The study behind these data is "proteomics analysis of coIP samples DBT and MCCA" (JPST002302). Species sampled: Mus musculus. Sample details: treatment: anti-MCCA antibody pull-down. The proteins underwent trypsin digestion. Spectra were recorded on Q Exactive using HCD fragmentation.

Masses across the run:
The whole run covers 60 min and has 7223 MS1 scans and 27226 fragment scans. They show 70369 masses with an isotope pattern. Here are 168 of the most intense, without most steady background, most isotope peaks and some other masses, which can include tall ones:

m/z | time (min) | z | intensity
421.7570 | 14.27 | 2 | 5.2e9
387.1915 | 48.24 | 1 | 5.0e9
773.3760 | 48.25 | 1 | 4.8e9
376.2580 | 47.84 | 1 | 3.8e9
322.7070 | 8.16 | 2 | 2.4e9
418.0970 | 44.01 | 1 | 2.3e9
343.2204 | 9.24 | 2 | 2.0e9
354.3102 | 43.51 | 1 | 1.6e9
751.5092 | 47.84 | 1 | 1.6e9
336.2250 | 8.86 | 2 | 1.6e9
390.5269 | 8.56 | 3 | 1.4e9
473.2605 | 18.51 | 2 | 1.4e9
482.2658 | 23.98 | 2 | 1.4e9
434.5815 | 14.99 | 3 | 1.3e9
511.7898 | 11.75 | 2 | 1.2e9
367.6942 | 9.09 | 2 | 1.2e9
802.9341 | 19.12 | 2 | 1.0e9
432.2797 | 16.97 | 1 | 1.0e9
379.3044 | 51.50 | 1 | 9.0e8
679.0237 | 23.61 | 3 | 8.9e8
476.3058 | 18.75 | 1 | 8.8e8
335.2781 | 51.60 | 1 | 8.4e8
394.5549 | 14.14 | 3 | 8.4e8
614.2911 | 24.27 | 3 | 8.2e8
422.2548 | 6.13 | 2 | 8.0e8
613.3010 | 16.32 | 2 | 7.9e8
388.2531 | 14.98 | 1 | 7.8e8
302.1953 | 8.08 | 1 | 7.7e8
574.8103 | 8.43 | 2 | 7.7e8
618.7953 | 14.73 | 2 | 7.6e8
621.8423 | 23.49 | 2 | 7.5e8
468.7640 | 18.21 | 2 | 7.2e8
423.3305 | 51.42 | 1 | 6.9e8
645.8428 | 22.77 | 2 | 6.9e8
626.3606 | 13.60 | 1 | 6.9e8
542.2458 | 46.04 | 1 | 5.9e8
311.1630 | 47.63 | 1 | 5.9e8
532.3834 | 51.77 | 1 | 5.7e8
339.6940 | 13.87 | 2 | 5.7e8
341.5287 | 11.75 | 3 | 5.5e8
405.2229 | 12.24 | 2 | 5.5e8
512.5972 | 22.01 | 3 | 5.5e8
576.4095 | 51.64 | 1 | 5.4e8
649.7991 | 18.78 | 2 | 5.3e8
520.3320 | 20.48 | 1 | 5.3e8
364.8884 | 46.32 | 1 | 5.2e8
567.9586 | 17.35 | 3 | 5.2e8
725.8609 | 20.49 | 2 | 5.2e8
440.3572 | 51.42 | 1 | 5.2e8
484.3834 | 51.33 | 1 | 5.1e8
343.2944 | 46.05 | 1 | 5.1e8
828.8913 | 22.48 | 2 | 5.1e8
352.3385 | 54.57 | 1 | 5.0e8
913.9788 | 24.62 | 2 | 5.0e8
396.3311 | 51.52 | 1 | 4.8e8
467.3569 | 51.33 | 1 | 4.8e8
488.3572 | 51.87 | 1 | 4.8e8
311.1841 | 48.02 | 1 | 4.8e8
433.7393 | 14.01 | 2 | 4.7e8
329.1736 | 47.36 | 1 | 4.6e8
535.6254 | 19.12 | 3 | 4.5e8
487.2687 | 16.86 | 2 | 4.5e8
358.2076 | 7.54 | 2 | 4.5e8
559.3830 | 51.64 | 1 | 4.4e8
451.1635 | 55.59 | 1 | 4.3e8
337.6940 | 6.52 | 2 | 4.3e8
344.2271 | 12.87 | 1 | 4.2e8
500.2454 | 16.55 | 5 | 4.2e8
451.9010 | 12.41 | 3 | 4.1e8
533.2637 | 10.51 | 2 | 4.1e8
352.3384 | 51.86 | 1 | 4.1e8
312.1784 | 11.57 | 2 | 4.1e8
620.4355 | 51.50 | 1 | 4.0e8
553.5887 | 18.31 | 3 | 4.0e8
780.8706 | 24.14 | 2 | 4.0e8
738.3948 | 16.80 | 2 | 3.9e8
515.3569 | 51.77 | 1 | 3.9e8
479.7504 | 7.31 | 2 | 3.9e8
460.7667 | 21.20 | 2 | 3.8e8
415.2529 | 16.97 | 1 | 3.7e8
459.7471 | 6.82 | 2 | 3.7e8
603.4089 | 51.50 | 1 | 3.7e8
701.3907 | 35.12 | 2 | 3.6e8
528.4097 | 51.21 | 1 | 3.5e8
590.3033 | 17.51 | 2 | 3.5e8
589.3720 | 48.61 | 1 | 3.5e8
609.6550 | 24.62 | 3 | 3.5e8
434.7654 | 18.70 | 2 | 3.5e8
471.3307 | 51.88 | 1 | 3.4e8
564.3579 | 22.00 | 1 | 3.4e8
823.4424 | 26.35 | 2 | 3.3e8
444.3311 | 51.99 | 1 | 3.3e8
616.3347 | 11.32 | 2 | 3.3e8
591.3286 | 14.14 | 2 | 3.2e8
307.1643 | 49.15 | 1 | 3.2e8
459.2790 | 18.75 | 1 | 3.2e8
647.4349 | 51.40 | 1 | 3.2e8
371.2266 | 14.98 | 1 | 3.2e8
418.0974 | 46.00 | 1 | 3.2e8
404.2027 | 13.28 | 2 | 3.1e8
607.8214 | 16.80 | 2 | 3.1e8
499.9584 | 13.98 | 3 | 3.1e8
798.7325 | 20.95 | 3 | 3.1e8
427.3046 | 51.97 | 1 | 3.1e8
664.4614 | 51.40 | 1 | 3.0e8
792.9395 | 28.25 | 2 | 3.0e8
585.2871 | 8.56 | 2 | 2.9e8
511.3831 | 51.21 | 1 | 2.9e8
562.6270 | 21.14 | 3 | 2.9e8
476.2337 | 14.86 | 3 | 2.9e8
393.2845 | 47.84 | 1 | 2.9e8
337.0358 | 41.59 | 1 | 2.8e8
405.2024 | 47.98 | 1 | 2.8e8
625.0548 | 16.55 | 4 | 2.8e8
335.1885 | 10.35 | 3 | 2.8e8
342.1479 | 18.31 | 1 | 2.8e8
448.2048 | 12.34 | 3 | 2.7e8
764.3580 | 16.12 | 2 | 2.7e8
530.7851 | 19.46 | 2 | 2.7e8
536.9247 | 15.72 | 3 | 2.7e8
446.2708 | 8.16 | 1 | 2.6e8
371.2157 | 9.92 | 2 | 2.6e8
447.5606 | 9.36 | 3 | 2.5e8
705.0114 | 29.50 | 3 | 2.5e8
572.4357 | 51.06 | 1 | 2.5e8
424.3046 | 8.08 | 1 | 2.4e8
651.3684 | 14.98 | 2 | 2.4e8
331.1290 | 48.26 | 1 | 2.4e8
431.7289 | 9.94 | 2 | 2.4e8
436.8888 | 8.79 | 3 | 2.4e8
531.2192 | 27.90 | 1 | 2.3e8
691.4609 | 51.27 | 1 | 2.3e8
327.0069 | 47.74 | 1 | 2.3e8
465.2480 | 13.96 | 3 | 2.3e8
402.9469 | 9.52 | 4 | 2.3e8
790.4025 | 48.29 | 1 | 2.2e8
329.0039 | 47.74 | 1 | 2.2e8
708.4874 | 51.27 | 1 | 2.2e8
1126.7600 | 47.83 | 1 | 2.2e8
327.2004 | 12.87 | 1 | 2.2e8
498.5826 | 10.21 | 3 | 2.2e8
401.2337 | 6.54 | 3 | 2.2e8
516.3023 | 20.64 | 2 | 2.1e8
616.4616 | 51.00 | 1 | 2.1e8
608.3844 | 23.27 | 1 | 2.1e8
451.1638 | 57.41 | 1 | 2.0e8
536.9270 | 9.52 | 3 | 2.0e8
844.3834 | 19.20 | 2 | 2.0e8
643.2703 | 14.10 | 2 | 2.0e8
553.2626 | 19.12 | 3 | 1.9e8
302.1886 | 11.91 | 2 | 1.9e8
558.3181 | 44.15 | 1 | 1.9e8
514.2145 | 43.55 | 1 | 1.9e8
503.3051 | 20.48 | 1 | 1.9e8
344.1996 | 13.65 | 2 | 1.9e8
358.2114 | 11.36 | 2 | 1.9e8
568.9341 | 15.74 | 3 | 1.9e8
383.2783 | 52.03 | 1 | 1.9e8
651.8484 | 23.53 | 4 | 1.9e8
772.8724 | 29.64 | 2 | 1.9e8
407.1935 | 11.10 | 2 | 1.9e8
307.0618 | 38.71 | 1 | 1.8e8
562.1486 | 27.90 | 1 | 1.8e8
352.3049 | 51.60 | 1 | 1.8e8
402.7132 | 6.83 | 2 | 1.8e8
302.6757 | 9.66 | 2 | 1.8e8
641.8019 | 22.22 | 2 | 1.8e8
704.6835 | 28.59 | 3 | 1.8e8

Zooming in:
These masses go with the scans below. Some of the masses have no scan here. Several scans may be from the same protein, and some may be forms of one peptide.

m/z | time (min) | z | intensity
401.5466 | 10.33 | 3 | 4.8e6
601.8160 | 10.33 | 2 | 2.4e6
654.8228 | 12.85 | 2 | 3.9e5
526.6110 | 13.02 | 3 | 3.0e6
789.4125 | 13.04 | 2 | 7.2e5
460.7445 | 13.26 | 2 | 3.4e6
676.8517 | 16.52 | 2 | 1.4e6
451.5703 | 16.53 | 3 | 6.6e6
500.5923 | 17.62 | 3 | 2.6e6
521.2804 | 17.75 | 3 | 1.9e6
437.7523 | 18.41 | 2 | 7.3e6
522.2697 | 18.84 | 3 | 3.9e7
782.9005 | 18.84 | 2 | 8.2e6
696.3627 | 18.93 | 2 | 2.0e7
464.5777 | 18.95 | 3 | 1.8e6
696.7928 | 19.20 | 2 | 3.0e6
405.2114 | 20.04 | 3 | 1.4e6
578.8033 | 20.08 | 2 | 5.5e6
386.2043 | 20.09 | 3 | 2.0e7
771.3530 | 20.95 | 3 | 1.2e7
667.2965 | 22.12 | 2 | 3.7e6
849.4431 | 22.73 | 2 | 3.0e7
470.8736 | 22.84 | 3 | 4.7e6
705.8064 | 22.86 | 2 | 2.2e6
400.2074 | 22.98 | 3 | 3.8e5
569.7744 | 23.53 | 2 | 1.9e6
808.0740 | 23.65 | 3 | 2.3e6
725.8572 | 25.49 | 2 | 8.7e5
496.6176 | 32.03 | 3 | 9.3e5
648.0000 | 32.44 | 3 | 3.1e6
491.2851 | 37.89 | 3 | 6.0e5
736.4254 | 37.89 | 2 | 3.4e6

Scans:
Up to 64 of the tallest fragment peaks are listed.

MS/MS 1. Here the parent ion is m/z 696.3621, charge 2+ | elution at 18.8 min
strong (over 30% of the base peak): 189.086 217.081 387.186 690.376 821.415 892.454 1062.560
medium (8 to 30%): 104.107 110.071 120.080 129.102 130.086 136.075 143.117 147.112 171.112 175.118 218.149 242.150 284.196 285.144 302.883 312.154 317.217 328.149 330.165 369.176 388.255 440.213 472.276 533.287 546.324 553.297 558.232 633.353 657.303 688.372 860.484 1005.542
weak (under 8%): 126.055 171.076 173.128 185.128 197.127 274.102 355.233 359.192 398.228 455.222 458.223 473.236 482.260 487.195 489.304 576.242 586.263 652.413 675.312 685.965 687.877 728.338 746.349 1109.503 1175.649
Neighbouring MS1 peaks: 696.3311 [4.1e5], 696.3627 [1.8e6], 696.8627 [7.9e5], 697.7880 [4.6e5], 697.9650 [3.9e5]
Proposed sequence: SEIGIAMGSGTAVAK
Conf.: firm
Source protein: Sarcoplasmic/endoplasmic reticulum calcium ATPase 2 (Atp2a2, O55143)
Peak annotations:
129.102 y1-H2O
130.086 y1-NH3
143.117 int IG-CO
147.112 y1
171.112 int IG
185.128 int IA
189.086 a2
217.081 b2
218.149 y2
242.150 int GIA
284.196 int IGI
312.154 b3-H2O
317.217 y3
330.165 b3
355.233 int IGIA
359.192 a4
369.176 b4-H2O
387.186 b4
388.255 y4
472.276 y5-NH3
482.260 b5-H2O
489.304 y5
546.324 y6
553.297 b6-H2O
633.353 y7
690.376 y8
821.415 y9
892.454 y10
1005.542 y11
1062.560 y12
1175.649 y13

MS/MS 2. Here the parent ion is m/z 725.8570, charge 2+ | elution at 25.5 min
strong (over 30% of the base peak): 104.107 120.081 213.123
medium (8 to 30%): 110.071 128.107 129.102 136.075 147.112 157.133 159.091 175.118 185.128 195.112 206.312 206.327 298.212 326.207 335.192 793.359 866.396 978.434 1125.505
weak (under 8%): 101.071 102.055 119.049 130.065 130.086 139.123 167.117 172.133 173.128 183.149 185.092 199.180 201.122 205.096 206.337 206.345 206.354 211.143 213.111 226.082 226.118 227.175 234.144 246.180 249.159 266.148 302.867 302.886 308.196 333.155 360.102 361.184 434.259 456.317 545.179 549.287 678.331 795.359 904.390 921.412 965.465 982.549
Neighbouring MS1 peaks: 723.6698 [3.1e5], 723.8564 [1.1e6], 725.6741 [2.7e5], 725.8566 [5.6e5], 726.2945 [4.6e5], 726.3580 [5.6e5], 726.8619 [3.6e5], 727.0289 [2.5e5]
Proposed sequence: [Acetyl]-IGIFGQDEDVTSK
Conf.: good
Source protein: Sarcoplasmic/endoplasmic reticulum calcium ATPase 2 (Atp2a2, O55143)
Peak annotations:
101.071 immonium Q
102.055 immonium E
120.081 immonium F
128.107 a1
129.102 y1-H2O
130.086 y1-NH3
147.112 y1
173.128 int VT-CO
185.128 a2
195.112 b2-H2O
201.122 int VT
205.096 int FG
213.123 b2
234.144 y2
298.212 a3
308.196 b3-H2O
326.207 b3
333.155 int FGQ
335.192 y3
360.102 int DED
434.259 y4
549.287 y5
678.331 y6
793.359 y7
904.390 y8-NH3
921.412 y8
978.434 y9
1125.505 y10

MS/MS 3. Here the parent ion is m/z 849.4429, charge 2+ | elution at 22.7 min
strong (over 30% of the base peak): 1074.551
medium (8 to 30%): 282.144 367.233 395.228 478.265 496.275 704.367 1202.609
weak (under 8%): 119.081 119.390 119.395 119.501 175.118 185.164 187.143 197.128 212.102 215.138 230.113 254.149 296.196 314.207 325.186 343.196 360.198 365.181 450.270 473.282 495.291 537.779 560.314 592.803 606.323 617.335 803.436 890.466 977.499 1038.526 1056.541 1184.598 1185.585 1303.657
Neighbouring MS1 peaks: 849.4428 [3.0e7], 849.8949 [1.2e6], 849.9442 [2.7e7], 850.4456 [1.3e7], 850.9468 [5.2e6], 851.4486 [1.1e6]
Proposed sequence: no peptide assigned

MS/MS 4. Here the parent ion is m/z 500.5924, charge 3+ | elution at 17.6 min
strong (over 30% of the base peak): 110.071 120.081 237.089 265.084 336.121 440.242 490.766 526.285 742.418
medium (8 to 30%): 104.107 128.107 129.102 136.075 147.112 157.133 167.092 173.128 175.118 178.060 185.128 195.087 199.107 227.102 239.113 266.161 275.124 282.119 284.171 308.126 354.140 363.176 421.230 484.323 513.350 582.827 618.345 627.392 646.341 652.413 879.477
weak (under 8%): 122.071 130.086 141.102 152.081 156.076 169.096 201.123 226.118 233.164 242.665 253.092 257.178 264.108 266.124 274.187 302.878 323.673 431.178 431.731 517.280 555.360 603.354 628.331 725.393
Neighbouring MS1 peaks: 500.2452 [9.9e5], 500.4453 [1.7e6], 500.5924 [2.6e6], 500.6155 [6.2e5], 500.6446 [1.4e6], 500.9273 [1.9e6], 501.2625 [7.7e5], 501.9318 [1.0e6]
Proposed sequence: C[Trioxidation]LALATHDNPLKR
Conf.: good
Source protein: Sarcoplasmic/endoplasmic reticulum calcium ATPase 2 (Atp2a2, O55143)
Peak annotations:
110.071 immonium H
157.133 int LA-CO
175.118 y1
185.128 int LA
237.089 a2
239.113 int TH
253.092 int HD
257.178 y4^2+
265.084 b2
308.126 a3
336.121 b3
354.140 int THD
431.731 y7-NH3^2+
440.242 y7^2+
490.766 y8^2+
513.350 y4
517.280 y9-H2O^2+
526.285 y9^2+
582.827 y10^2+
618.345 y11^2+
627.392 y5
725.393 y6-NH3
742.418 y6
879.477 y7

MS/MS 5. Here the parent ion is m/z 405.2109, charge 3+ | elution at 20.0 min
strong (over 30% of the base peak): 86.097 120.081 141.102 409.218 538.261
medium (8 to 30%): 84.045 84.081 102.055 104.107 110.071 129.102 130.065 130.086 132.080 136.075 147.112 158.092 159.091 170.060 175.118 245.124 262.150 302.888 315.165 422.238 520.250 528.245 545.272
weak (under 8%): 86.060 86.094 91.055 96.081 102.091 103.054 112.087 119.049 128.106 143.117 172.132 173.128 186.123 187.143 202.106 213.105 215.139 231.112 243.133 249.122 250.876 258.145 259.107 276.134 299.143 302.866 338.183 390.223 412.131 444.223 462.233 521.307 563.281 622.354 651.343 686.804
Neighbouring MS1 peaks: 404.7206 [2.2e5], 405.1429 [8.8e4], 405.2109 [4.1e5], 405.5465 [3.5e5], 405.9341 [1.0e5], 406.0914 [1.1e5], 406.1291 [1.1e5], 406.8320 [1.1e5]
Proposed sequence: K[Carbamidomethyl]EFTLEFSR
Conf.: tentative
Also possible: KE[Carbamidomethyl]FTLEFSR, speculative
The site of the modification is ambiguous.
Source protein: Sarcoplasmic/endoplasmic reticulum calcium ATPase 2 (Atp2a2, O55143) (or a close relative), if the peptide is right
Peak annotations for the leading candidate:
84.045 immonium E-H2O
86.097 immonium L/I
102.055 immonium E
112.087 immonium R-NH3
120.081 immonium F
158.092 y1-NH3
175.118 y1
187.143 int TL-CO
215.139 int TL
231.112 int FT-H2O
243.133 int LE
245.124 y2-NH3
249.122 int FT
262.150 y2
315.165 b2
409.218 y3
444.223 b3-H2O
462.233 b3
520.250 y4-H2O
538.261 y4
545.272 b4-H2O
563.281 b4
651.343 y5

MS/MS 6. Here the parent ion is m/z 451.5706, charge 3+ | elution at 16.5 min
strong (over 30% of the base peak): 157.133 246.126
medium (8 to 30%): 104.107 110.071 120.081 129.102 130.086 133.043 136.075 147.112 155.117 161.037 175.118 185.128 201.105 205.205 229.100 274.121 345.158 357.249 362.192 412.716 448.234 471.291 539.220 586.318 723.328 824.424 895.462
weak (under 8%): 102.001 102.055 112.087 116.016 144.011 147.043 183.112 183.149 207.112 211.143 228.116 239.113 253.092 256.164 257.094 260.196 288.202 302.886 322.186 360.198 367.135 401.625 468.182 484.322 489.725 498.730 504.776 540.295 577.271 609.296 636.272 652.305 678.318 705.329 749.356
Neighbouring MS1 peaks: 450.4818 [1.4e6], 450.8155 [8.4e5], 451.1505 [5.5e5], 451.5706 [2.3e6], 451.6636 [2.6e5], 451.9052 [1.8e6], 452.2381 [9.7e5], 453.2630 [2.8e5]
Proposed sequence: C[Carbamidomethyl]LALATHDNPLK
Conf.: firm
Source protein: Sarcoplasmic/endoplasmic reticulum calcium ATPase 2 (Atp2a2, O55143)
Peak annotations:
110.071 immonium H
129.102 y1-H2O
130.086 y1-NH3
133.043 a1
147.112 y1
157.133 int LA-CO
183.149 int PL-CO
185.128 int LA
211.143 int PL
239.113 int TH
246.126 a2
253.092 int HD
256.164 int ALA
260.196 y2
274.121 b2
345.158 b3
357.249 y3
362.192 y6^2+
367.135 int HDN
412.716 y7^2+
448.234 y8^2+
468.182 int THDN
471.291 y4
489.725 b9-H2O^2+
498.730 b9^2+
504.776 y9^2+
540.295 y10^2+
586.318 y5
824.424 y7
895.462 y8

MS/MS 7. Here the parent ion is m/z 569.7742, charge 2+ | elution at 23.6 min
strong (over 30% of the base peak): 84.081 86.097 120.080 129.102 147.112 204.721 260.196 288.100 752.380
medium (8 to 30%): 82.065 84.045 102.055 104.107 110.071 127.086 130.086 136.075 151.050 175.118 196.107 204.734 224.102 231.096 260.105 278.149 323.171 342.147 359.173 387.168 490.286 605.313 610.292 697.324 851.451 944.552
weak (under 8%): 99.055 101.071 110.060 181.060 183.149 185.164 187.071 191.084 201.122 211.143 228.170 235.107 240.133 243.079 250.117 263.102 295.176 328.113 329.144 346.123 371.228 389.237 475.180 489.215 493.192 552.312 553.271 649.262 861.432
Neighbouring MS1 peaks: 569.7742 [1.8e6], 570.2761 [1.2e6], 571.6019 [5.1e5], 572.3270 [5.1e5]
Proposed sequence: [Acetyl]-MNVFDTELK
Conf.: good
Source protein: Sarcoplasmic/endoplasmic reticulum calcium ATPase 2 (Atp2a2, O55143)
Peak annotations:
84.045 immonium E-H2O
84.081 immonium K-NH3
86.097 immonium L/I
102.055 immonium E
120.080 immonium F
129.102 y1-H2O
130.086 y1-NH3
147.112 y1
231.096 int TE
235.107 int FD-CO
260.105 a2
260.196 y2
263.102 int FD
288.100 b2
328.113 int DTE-H2O
346.123 int DTE
359.173 a3
371.228 y3-H2O
387.168 b3
389.237 y3
490.286 y4
493.192 int FDTE
605.313 y5
649.262 b5
752.380 y6
851.451 y7

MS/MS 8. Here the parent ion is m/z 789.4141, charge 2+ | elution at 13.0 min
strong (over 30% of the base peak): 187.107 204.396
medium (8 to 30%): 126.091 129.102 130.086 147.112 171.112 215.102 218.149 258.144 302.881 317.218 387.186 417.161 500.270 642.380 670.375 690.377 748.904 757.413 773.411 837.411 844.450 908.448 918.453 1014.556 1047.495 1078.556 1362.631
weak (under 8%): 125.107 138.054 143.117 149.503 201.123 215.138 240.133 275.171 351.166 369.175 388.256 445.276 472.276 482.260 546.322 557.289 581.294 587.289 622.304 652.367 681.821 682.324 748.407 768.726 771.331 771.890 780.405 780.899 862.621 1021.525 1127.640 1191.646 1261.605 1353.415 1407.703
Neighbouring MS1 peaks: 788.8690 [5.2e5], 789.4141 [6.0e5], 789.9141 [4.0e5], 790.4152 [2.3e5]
Relative to scan 1, the neutral mass is about 186.10 Da heavier. Recurring here: scan 1's y1, y2, y3, y4, y6 and y8. Moved by the same mass: scan 1's y10 to 1078.556 (y12 here), y11 to 1191.646 (y13 here).
Proposed sequence: [Acetyl]-KSEIGIAM[Oxidation]GSGTAVAK
Conf.: good
Source protein: Sarcoplasmic/endoplasmic reticulum calcium ATPase 2 (Atp2a2, O55143)
Peak annotations:
129.102 y1-H2O
130.086 y1-NH3
143.117 a1
147.112 y1
171.112 b1
201.123 y2-NH3
218.149 y2
240.133 b2-H2O
258.144 b2
317.218 y3
369.175 b3-H2O
387.186 b3
388.256 y4
472.276 y5-NH3
482.260 b4-H2O
500.270 b4
546.322 y6
557.289 b5
622.304 b13-H2O^2+
642.380 a6
652.367 b6-H2O
670.375 b6
690.377 y8
757.413 parent-CH4SO^2+
773.411 y9-CH4SO
780.405 parent-H2O^2+
780.899 parent-NH3^2+
837.411 y9
844.450 y10-CH4SO
908.448 y10
1014.556 y12-CH4SO
1021.525 y11
1078.556 y12
1127.640 y13-CH4SO
1191.646 y13
1261.605 b13
1407.703 y15

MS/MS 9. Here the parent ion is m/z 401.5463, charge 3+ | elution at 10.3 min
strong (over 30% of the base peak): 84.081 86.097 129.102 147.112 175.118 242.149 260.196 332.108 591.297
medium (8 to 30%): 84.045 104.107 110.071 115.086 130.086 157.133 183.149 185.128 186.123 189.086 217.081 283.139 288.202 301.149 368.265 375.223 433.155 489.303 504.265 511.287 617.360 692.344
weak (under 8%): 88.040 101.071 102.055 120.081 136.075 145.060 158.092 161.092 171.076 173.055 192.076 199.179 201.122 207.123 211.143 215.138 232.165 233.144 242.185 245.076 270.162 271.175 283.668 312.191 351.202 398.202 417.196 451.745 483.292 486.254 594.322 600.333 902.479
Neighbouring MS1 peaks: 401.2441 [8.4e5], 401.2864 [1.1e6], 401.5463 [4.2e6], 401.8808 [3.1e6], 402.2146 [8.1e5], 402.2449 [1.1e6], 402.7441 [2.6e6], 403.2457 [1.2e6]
Proposed sequence: N[Deamidated]GKPITSEDIK
Conf.: firm
Source protein: ATP-dependent 6-phosphofructokinase, muscle type (Pfkm, P47857)
Peak annotations:
84.045 immonium E-H2O
84.081 immonium K-NH3
86.097 immonium L/I
88.040 a1
102.055 immonium E
129.102 y1-H2O
130.086 y1-NH3
145.060 a2
147.112 y1
173.055 b2
242.185 y2-H2O
260.196 y2
283.139 b3-H2O
301.149 b3
312.191 int PIT
332.108 int SED
375.223 y3
398.202 b4
433.155 int TSED
451.745 y8^2+
483.292 a5
486.254 y4-H2O
504.265 y4
511.287 b5
591.297 y5
594.322 b6-H2O
692.344 y6
902.479 y8

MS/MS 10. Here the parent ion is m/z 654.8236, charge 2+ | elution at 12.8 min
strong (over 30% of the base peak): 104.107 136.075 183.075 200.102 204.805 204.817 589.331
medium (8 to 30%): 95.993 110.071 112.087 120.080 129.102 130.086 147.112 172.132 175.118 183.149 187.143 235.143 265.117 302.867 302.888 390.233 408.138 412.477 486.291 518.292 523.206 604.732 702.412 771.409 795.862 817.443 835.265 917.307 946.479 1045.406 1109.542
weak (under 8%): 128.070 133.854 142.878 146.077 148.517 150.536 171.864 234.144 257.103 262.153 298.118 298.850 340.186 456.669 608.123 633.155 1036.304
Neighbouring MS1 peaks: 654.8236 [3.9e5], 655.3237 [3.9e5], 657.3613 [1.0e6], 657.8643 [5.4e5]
Proposed sequence: AQYEDIAQK[Formyl]SK
Conf.: good
Source protein: Keratin, type II cytoskeletal 1 (KRT1, P04264, Homo sapiens) (or a close relative), a common contaminant
Peak annotations:
129.102 y1-H2O
130.086 y1-NH3
136.075 immonium Y
147.112 y1
183.075 b2-NH3
200.102 b2
234.144 y2
390.233 y3
408.138 int YED
518.292 y4
589.331 y5
702.412 y6
817.443 y7
946.479 y8
1109.542 y9

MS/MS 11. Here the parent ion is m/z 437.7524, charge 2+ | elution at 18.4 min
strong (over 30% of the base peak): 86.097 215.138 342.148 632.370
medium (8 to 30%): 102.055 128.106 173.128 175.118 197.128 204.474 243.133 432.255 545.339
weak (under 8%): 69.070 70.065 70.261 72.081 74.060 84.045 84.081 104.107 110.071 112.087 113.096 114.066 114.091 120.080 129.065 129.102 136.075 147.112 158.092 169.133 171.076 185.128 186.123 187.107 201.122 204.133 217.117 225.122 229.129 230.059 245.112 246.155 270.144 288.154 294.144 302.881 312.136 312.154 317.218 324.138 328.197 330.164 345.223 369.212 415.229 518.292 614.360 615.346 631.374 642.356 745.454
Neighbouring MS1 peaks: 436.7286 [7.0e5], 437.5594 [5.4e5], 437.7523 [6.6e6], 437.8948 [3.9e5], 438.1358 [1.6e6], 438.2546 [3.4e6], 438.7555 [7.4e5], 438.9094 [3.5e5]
Proposed sequence: [Acetyl]-SISISVAR
Conf.: good
Source protein: Keratin, type II cytoskeletal 1 (KRT1, P04264, Homo sapiens) (or a close relative), a common contaminant
Peak annotations:
72.081 immonium V
86.097 immonium L/I
102.055 a1
112.087 immonium R-NH3
158.092 y1-NH3
173.128 int IS-CO
175.118 y1
187.107 int SV
201.122 int IS
215.138 a2
225.122 b2-H2O
229.129 y2-NH3
243.133 b2
246.155 y2
270.144 int SIS-H2O
288.154 int SIS
312.154 b3-H2O
328.197 y3-NH3
330.164 b3
345.223 y3
415.229 y4-NH3
432.255 y4
545.339 y5
614.360 y6-H2O
615.346 y6-NH3
632.370 y6
745.454 y7

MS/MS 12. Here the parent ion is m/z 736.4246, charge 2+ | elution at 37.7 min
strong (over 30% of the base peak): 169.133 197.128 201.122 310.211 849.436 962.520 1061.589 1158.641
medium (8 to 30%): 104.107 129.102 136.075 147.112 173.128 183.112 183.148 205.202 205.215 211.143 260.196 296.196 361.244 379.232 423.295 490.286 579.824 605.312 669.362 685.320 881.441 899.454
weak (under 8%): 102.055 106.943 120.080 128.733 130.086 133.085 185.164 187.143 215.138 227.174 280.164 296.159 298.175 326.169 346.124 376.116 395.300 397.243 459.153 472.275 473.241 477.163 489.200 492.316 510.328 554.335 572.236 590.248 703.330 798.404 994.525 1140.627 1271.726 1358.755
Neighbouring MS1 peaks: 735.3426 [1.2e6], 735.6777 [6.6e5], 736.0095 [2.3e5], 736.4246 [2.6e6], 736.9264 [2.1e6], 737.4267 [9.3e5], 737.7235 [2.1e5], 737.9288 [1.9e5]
Proposed sequence: ISLPVILMDETLK
Conf.: firm
Source protein: Sarcoplasmic/endoplasmic reticulum calcium ATPase 2 (Atp2a2, O55143)
Peak annotations:
102.055 immonium E
129.102 y1-H2O
130.086 y1-NH3
147.112 y1
169.133 int PV-CO
173.128 a2
183.112 b2-H2O
183.148 int LP-CO
187.143 int TL-CO
197.128 int PV
201.122 b2
211.143 int LP
215.138 int TL
227.174 int IL
260.196 y2
280.164 int SLP-H2O
296.196 b3-H2O
298.175 int SLP
310.211 int LPV
346.124 int DET
361.244 y3
376.116 int MDE
397.243 int SLPV
423.295 int LPVI
472.275 y4-H2O
473.241 int ILMD
477.163 int MDET
489.200 int LMDE
490.286 y4
492.316 b5-H2O
510.328 b5
554.335 int PVILM
579.824 y10^2+
605.312 y5
669.362 int PVILMD
849.436 y7
962.520 y8
1061.589 y9
1140.627 y10-H2O
1158.641 y10
1271.726 y11
1358.755 y12

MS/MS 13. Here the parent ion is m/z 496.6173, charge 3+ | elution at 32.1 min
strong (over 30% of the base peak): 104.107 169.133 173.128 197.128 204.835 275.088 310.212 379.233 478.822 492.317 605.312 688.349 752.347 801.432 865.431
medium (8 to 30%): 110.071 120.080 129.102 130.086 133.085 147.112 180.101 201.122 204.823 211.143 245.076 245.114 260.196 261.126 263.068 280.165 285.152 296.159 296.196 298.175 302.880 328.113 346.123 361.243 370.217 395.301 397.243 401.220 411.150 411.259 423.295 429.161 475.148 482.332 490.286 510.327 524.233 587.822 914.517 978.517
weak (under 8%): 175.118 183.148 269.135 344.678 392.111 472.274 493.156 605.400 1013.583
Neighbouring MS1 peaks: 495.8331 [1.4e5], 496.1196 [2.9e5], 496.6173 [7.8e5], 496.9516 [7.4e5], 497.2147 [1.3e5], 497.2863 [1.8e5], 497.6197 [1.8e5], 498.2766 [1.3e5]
Relative to scan 12, the neutral mass is about 16.00 Da heavier. The peaks in common include scan 12's b2, b5, y1, y2, y3, y4 and y5. Moved by the same mass, divided by the ion's charge: that scan's y7 to 865.431, y8 to 978.517, y10^2+ to 587.822.
Proposed sequence: ISLPVILM[Oxidation]DETLK
Conf.: firm
Source protein: Sarcoplasmic/endoplasmic reticulum calcium ATPase 2 (Atp2a2, O55143)
Peak annotations:
129.102 y1-H2O
130.086 y1-NH3
147.112 y1
173.128 a2
201.122 b2
260.196 y2
280.165 int SLP-H2O
296.196 b3-H2O
298.175 int SLP
310.212 int LPV
328.113 int DET-H2O
346.123 int DET
361.243 y3
392.111 int M[Oxidation]DE
397.243 int SLPV
411.259 b4
423.295 int LPVI
472.274 y4-H2O
482.332 a5
490.286 y4
492.317 b5-H2O
493.156 int M[Oxidation]DET
510.327 b5
587.822 y10^2+
605.312 y5
605.400 b6-H2O
688.349 y6-CH4SO
752.347 y6
801.432 y7-CH4SO
865.431 y7
914.517 y8-CH4SO
978.517 y8
1013.583 y9-CH4SO

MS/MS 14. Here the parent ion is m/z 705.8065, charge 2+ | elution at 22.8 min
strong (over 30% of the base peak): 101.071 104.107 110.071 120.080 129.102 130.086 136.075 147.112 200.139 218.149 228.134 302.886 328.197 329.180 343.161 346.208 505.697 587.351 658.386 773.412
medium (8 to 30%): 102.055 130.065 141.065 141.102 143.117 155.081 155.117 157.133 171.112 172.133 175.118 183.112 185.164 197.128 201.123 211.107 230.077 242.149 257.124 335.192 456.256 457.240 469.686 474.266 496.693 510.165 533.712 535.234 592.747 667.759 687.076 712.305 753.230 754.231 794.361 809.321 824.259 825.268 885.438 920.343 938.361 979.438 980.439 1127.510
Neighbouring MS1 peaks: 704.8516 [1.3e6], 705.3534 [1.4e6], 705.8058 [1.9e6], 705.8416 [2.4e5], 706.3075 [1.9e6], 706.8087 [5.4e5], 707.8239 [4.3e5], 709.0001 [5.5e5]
Proposed sequence: LNDLEDALQQAK and an iron(III) ion in place of three protons (+52.911 Da), position not fixed by the fragments
Conf.: good
Source protein: Keratin, type II cytoskeletal 1 (KRT1, P04264, Homo sapiens) (or a close relative), a common contaminant
Peak annotations:
101.071 immonium Q
129.102 y1-H2O
130.086 y1-NH3
147.112 y1
200.139 a2
201.123 y2-NH3
211.107 b2-NH3
218.149 y2
228.134 b2
328.197 y3-H2O
329.180 y3-NH3
343.161 b3
346.208 y3
456.256 y4-H2O
457.240 y4-NH3
474.266 y4
587.351 y5
658.386 y6
753.230 b6
773.412 y7
824.259 b7

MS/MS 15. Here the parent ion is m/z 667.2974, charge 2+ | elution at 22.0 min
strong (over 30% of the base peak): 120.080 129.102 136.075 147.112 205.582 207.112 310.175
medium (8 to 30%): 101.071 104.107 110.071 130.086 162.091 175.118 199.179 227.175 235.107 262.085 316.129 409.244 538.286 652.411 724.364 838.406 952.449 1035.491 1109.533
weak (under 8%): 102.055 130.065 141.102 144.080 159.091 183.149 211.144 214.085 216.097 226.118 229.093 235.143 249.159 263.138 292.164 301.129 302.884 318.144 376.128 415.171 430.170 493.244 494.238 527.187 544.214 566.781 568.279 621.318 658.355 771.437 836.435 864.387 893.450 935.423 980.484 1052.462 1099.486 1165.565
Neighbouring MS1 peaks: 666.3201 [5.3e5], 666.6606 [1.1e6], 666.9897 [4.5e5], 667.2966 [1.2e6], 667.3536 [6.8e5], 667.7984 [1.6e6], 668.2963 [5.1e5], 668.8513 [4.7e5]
Proposed sequence: SFM[Oxidation]NNWEVYK
Conf.: firm
Source protein: ATP-dependent 6-phosphofructokinase, muscle type (Pfkm, P47857)
Peak annotations:
102.055 immonium E
120.080 immonium F
129.102 y1-H2O
130.086 y1-NH3
136.075 immonium Y
147.112 y1
159.091 immonium W
207.112 a2
229.093 int NN
235.107 b2
235.143 int VY-CO
262.085 int M[Oxidation]N
263.138 int VY
292.164 y2-H2O
301.129 int NW
310.175 y2
316.129 int WE
318.144 b3-CH4SO
376.128 int M[Oxidation]NN
409.244 y3
415.171 int NNW
430.170 int NWE
538.286 y4
544.214 int NNWE
724.364 y5
838.406 y6
935.423 y7-NH3
952.449 y7
1035.491 y8-CH4SO
1099.486 y8

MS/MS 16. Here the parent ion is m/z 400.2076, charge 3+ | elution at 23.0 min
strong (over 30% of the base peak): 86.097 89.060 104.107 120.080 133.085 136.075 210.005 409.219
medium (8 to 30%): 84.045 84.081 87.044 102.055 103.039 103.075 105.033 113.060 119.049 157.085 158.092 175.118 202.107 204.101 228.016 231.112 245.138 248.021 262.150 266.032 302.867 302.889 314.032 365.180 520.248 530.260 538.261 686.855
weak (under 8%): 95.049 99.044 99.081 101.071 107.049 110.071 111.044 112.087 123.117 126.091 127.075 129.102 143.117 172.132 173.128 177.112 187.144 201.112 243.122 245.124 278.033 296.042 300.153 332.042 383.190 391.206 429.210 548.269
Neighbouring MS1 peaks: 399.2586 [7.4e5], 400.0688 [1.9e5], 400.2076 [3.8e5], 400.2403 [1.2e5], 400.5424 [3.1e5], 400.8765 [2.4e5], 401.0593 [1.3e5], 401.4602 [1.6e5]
Proposed sequence: [Acetyl]-KEFTLEFSR
Conf.: tentative
Also possible: K[Acetyl]EFTLEFSR, speculative
The site of the modification is ambiguous.
Source protein: Sarcoplasmic/endoplasmic reticulum calcium ATPase 2 (Atp2a2, O55143) (or a close relative), if the peptide is right
Peak annotations for the leading candidate:
84.045 immonium E-H2O
84.081 immonium K-NH3
86.097 immonium L/I
102.055 immonium E
112.087 immonium R-NH3
120.080 immonium F
143.117 a1
158.092 y1-NH3
175.118 y1
245.124 y2-NH3
262.150 y2
300.153 b2
391.206 y3-H2O
409.219 y3
429.210 b3-H2O
520.248 y4-H2O
530.260 b4-H2O
538.261 y4
548.269 b4

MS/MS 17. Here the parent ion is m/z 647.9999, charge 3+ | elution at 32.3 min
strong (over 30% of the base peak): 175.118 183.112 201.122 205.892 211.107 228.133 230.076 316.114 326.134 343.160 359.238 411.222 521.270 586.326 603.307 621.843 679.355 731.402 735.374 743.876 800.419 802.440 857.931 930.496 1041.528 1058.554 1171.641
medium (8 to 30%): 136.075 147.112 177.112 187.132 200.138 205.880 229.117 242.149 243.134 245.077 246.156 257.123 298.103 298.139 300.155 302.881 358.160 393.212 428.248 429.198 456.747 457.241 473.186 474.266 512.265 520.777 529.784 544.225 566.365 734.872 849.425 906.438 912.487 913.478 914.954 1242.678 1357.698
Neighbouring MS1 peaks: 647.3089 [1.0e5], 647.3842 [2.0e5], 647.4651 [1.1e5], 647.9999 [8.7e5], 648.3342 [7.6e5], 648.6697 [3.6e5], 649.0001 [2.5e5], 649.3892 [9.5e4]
Proposed sequence: LNDLEDALQQAKEDLAR
Conf.: firm
Source protein: Keratin, type II cytoskeletal 1 (KRT1, P04264, Homo sapiens) (or a close relative), a common contaminant
Peak annotations:
175.118 y1
200.138 a2
201.122 int DL-CO
211.107 b2-NH3
228.133 b2
229.117 int DL
230.076 int ND
242.149 int LQ
243.134 int LE
245.077 int ED
246.156 y2
257.123 int QQ
298.103 int EDA-H2O
300.155 int DAL
316.114 int EDA
326.134 b3-NH3
343.160 b3
358.160 int DLE
359.238 y3
393.212 y7-NH3^2+
429.198 int LEDA
456.747 y8-H2O^2+
457.241 y4-NH3
473.186 int DLED
474.266 y4
520.777 y9-H2O^2+
521.270 y9-NH3^2+
529.784 y9^2+
586.326 y10^2+
603.307 y5
621.843 y11^2+
679.355 y12^2+
731.402 y6
734.872 b13^2+
735.374 b13^2+ 13C
743.876 y13^2+
800.419 y14^2+
802.440 y7
849.425 y15-NH3^2+
857.931 y15^2+
906.438 y16-NH3^2+
912.487 y8-H2O
913.478 y8-NH3
914.954 y16^2+
930.496 y8
1041.528 y9-NH3
1058.554 y9
1171.641 y10
1242.678 y11
1357.698 y12

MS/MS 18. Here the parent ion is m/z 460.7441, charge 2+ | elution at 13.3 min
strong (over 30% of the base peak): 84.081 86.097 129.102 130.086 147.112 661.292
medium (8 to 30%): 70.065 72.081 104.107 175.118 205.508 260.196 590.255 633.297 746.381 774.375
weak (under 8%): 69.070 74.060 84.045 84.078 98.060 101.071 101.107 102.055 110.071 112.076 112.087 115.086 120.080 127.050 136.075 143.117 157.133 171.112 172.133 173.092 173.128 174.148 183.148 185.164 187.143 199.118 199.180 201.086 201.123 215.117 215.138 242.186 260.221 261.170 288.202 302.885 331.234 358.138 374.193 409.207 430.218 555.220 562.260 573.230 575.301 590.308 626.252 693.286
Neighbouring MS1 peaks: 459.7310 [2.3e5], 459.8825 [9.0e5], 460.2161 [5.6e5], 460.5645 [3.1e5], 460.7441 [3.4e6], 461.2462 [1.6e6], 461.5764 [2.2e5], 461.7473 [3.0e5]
Proposed sequence: [Acetyl]-RFDEAIK
Conf.: good
Source protein: ATP-dependent 6-phosphofructokinase, muscle type (Pfkm, P47857)
Peak annotations:
84.045 immonium E-H2O
84.081 immonium K-NH3
86.097 immonium L/I
101.107 immonium K
102.055 immonium E
112.087 immonium R-NH3
120.080 immonium F
129.102 y1-H2O
130.086 y1-NH3
147.112 y1
173.092 int EA-CO
199.118 b1
201.086 int EA
242.186 y2-H2O
260.196 y2
331.234 y3
562.260 a4
573.230 b4-NH3
575.301 y5
590.255 b4
633.297 a5
661.292 b5
746.381 a6
774.375 b6

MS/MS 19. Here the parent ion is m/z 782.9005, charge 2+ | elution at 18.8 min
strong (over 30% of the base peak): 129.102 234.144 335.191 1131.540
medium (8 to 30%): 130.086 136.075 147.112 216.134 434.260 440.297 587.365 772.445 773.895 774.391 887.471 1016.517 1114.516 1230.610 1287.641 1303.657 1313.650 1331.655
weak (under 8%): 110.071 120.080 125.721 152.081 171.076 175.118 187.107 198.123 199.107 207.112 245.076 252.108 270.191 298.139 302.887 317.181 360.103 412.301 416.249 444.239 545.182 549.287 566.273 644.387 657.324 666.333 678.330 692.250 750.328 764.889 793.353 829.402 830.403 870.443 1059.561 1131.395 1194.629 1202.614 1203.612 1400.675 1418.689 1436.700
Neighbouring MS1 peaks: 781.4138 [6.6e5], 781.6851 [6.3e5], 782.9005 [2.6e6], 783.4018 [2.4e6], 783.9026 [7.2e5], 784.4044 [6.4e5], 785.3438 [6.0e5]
Against scan 2, the neutral mass is about 114.09 Da heavier. Shared peaks include that scan's y1, y2, y3, y4, y5, y6 and y7. Shifted by that mass: that scan's b3 to 440.297 (b4 here).
Proposed sequence: RIGIFGQDEDVTSK
Conf.: firm
Source protein: Sarcoplasmic/endoplasmic reticulum calcium ATPase 2 (Atp2a2, O55143)
Peak annotations:
120.080 immonium F
129.102 y1-H2O
130.086 y1-NH3
147.112 y1
216.134 y2-H2O
234.144 y2
245.076 int DE
270.191 b2
317.181 y3-H2O
335.191 y3
360.103 int DED
412.301 a4
416.249 y4-H2O
434.260 y4
440.297 b4
444.239 b8^2+
549.287 y5
566.273 b10^2+
587.365 b5
644.387 b6
657.324 b12-H2O^2+
666.333 b12^2+
678.330 y6
772.445 b7
773.895 parent-H2O^2+
774.391 parent-NH3^2+
793.353 y7
870.443 b8-NH3
887.471 b8
1016.517 b9
1114.516 b10-NH3
1131.540 b10
1202.614 a11
1203.612 a11 13C
1230.610 b11
1303.657 a12
1313.650 b12-H2O
1331.655 b12
1400.675 b13-H2O
1418.689 b13

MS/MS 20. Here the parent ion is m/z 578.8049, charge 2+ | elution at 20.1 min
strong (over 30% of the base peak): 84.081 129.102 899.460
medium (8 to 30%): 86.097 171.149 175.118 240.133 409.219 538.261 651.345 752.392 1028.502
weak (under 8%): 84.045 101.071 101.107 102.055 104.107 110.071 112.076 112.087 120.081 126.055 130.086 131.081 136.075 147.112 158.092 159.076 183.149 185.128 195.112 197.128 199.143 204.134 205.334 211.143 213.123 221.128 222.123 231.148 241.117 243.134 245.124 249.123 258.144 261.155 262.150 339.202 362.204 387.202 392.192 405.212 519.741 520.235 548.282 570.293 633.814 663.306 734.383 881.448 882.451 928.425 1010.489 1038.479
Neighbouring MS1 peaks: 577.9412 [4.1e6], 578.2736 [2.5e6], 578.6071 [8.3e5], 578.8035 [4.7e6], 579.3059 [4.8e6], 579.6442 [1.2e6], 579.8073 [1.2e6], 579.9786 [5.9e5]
Proposed sequence: KEFTLEFSR
Conf.: firm
Source protein: Sarcoplasmic/endoplasmic reticulum calcium ATPase 2 (Atp2a2, O55143) (or a close relative)
Peak annotations:
84.045 immonium E-H2O
84.081 immonium K-NH3
86.097 immonium L/I
101.107 a1
102.055 immonium E
112.087 immonium R-NH3
120.081 immonium F
158.092 y1-NH3
175.118 y1
221.128 int FT-CO
240.133 b2-H2O
241.117 b2-NH3
243.134 int LE
245.124 y2-NH3
249.123 int FT
258.144 b2
262.150 y2
362.204 int FTL
387.202 b3-H2O
392.192 y3-NH3
405.212 b3
409.219 y3
538.261 y4
570.293 parent-NH3^2+
651.345 y5
734.383 y6-H2O
752.392 y6
881.448 y7-H2O
882.451 y7-H2O 13C
899.460 y7
1010.489 y8-H2O
1028.502 y8

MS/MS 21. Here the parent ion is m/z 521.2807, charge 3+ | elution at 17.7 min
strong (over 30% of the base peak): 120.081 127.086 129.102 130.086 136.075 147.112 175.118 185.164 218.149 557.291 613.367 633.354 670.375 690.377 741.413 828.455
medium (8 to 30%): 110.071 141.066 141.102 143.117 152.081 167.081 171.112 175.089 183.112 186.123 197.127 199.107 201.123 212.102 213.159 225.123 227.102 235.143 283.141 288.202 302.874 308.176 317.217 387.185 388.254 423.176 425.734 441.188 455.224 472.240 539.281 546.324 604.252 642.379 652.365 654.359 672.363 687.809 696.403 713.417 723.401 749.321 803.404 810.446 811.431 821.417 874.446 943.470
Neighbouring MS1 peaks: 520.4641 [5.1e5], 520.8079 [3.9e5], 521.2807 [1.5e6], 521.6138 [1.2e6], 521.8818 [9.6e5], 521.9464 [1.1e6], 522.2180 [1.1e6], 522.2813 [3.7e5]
Relative to scan 8, the neutral mass is about 15.99 Da lighter. The peaks in common include scan 8's b5, b6, y1, y2, y3, y4, y6 and y8. Shifted by that mass: that scan's y9 to 821.417.
Proposed sequence: [Acetyl]-KSEIGIAMGSGTAVAK
Conf.: good
Source protein: Sarcoplasmic/endoplasmic reticulum calcium ATPase 2 (Atp2a2, O55143)
Peak annotations:
129.102 y1-H2O
130.086 y1-NH3
143.117 a1
147.112 y1
171.112 b1
201.123 y2-NH3
218.149 y2
308.176 y7-H2O^2+
317.217 y3
387.185 b3
388.254 y4
539.281 b5-H2O
546.324 y6
557.291 b5
633.354 y7
642.379 a6
652.365 b6-H2O
670.375 b6
672.363 y8-H2O
690.377 y8
713.417 a7
723.401 b7-H2O
741.413 b7
803.404 y9-H2O
821.417 y9
874.446 y10-H2O

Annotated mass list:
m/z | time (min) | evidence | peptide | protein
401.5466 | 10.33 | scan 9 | N[Deamidated]GKPITSEDIK | Pfkm
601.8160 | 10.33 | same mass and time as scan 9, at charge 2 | N[Deamidated]GKPITSEDIK | Pfkm
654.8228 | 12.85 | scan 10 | AQYEDIAQK[Formyl]SK | KRT1 of Homo sapiens (or a close relative), a contaminant
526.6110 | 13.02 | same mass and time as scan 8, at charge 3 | [Acetyl]-KSEIGIAM[Oxidation]GSGTAVAK | Atp2a2
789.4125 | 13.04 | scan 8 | [Acetyl]-KSEIGIAM[Oxidation]GSGTAVAK | Atp2a2
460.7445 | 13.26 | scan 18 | [Acetyl]-RFDEAIK | Pfkm
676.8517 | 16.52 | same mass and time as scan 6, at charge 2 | C[Carbamidomethyl]LALATHDNPLK | Atp2a2
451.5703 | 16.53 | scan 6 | C[Carbamidomethyl]LALATHDNPLK | Atp2a2
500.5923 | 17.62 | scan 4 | C[Trioxidation]LALATHDNPLKR | Atp2a2
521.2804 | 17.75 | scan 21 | [Acetyl]-KSEIGIAMGSGTAVAK | Atp2a2
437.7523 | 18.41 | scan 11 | [Acetyl]-SISISVAR | KRT1 of Homo sapiens (or a close relative), a contaminant
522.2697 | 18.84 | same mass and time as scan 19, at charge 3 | RIGIFGQDEDVTSK | Atp2a2
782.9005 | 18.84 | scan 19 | RIGIFGQDEDVTSK | Atp2a2
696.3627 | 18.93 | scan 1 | SEIGIAMGSGTAVAK | Atp2a2
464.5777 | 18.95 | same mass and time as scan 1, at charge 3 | SEIGIAMGSGTAVAK | Atp2a2
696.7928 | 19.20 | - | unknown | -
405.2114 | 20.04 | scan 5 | K[Carbamidomethyl]EFTLEFSR (uncertain) | Atp2a2 (or a close relative), if the peptide is right
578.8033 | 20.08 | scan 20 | KEFTLEFSR | Atp2a2 (or a close relative)
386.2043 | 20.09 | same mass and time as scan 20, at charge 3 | KEFTLEFSR | Atp2a2 (or a close relative)
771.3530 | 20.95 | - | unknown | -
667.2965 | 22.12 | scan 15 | SFM[Oxidation]NNWEVYK | Pfkm
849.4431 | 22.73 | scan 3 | unknown | -
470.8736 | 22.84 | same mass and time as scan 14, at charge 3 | LNDLEDALQQAK, carrying an iron(III) ion in place of three protons (+52.911 Da) at an undetermined site | KRT1 of Homo sapiens (or a close relative), a contaminant
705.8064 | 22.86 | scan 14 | LNDLEDALQQAK and an iron(III) ion in place of three protons (+52.911 Da), position not fixed by the fragments | KRT1 of Homo sapiens (or a close relative), a contaminant
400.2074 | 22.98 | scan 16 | [Acetyl]-KEFTLEFSR (only a guess) | Atp2a2 (or a close relative), if the peptide is right
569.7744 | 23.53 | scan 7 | [Acetyl]-MNVFDTELK | Atp2a2
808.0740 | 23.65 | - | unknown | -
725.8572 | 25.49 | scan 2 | [Acetyl]-IGIFGQDEDVTSK | Atp2a2
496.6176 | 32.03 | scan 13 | ISLPVILM[Oxidation]DETLK | Atp2a2
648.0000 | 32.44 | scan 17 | LNDLEDALQQAKEDLAR | KRT1 of Homo sapiens (or a close relative), a contaminant
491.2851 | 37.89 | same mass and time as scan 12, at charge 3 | ISLPVILMDETLK | Atp2a2
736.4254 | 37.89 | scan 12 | ISLPVILMDETLK | Atp2a2

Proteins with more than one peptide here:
- Scans 1, 2, 4, 6, 7, 8, 12, 13, 19, 20 and 21: 9 peptides of Sarcoplasmic/endoplasmic reticulum calcium ATPase 2 (Atp2a2, O55143). These scans cover residues 452-460, 481-489, 560-572, 637-650, 712-727 and 972-984 of its 1044 residues. 1 of the peptides could also come from a close relative. Scans 5 and 16 may belong here too.
- Scans 9, 15 and 18: 3 peptides of ATP-dependent 6-phosphofructokinase, muscle type (Pfkm, P47857). These scans cover residues 270-280, 366-372 and 377-386 of its 780 residues.
- Scans 10, 11, 14 and 17: 4 peptides of Keratin, type II cytoskeletal 1 (KRT1, P04264, Homo sapiens), a common contaminant. These scans cover residues 75-82, 356-366 and 444-460 of its 644 residues.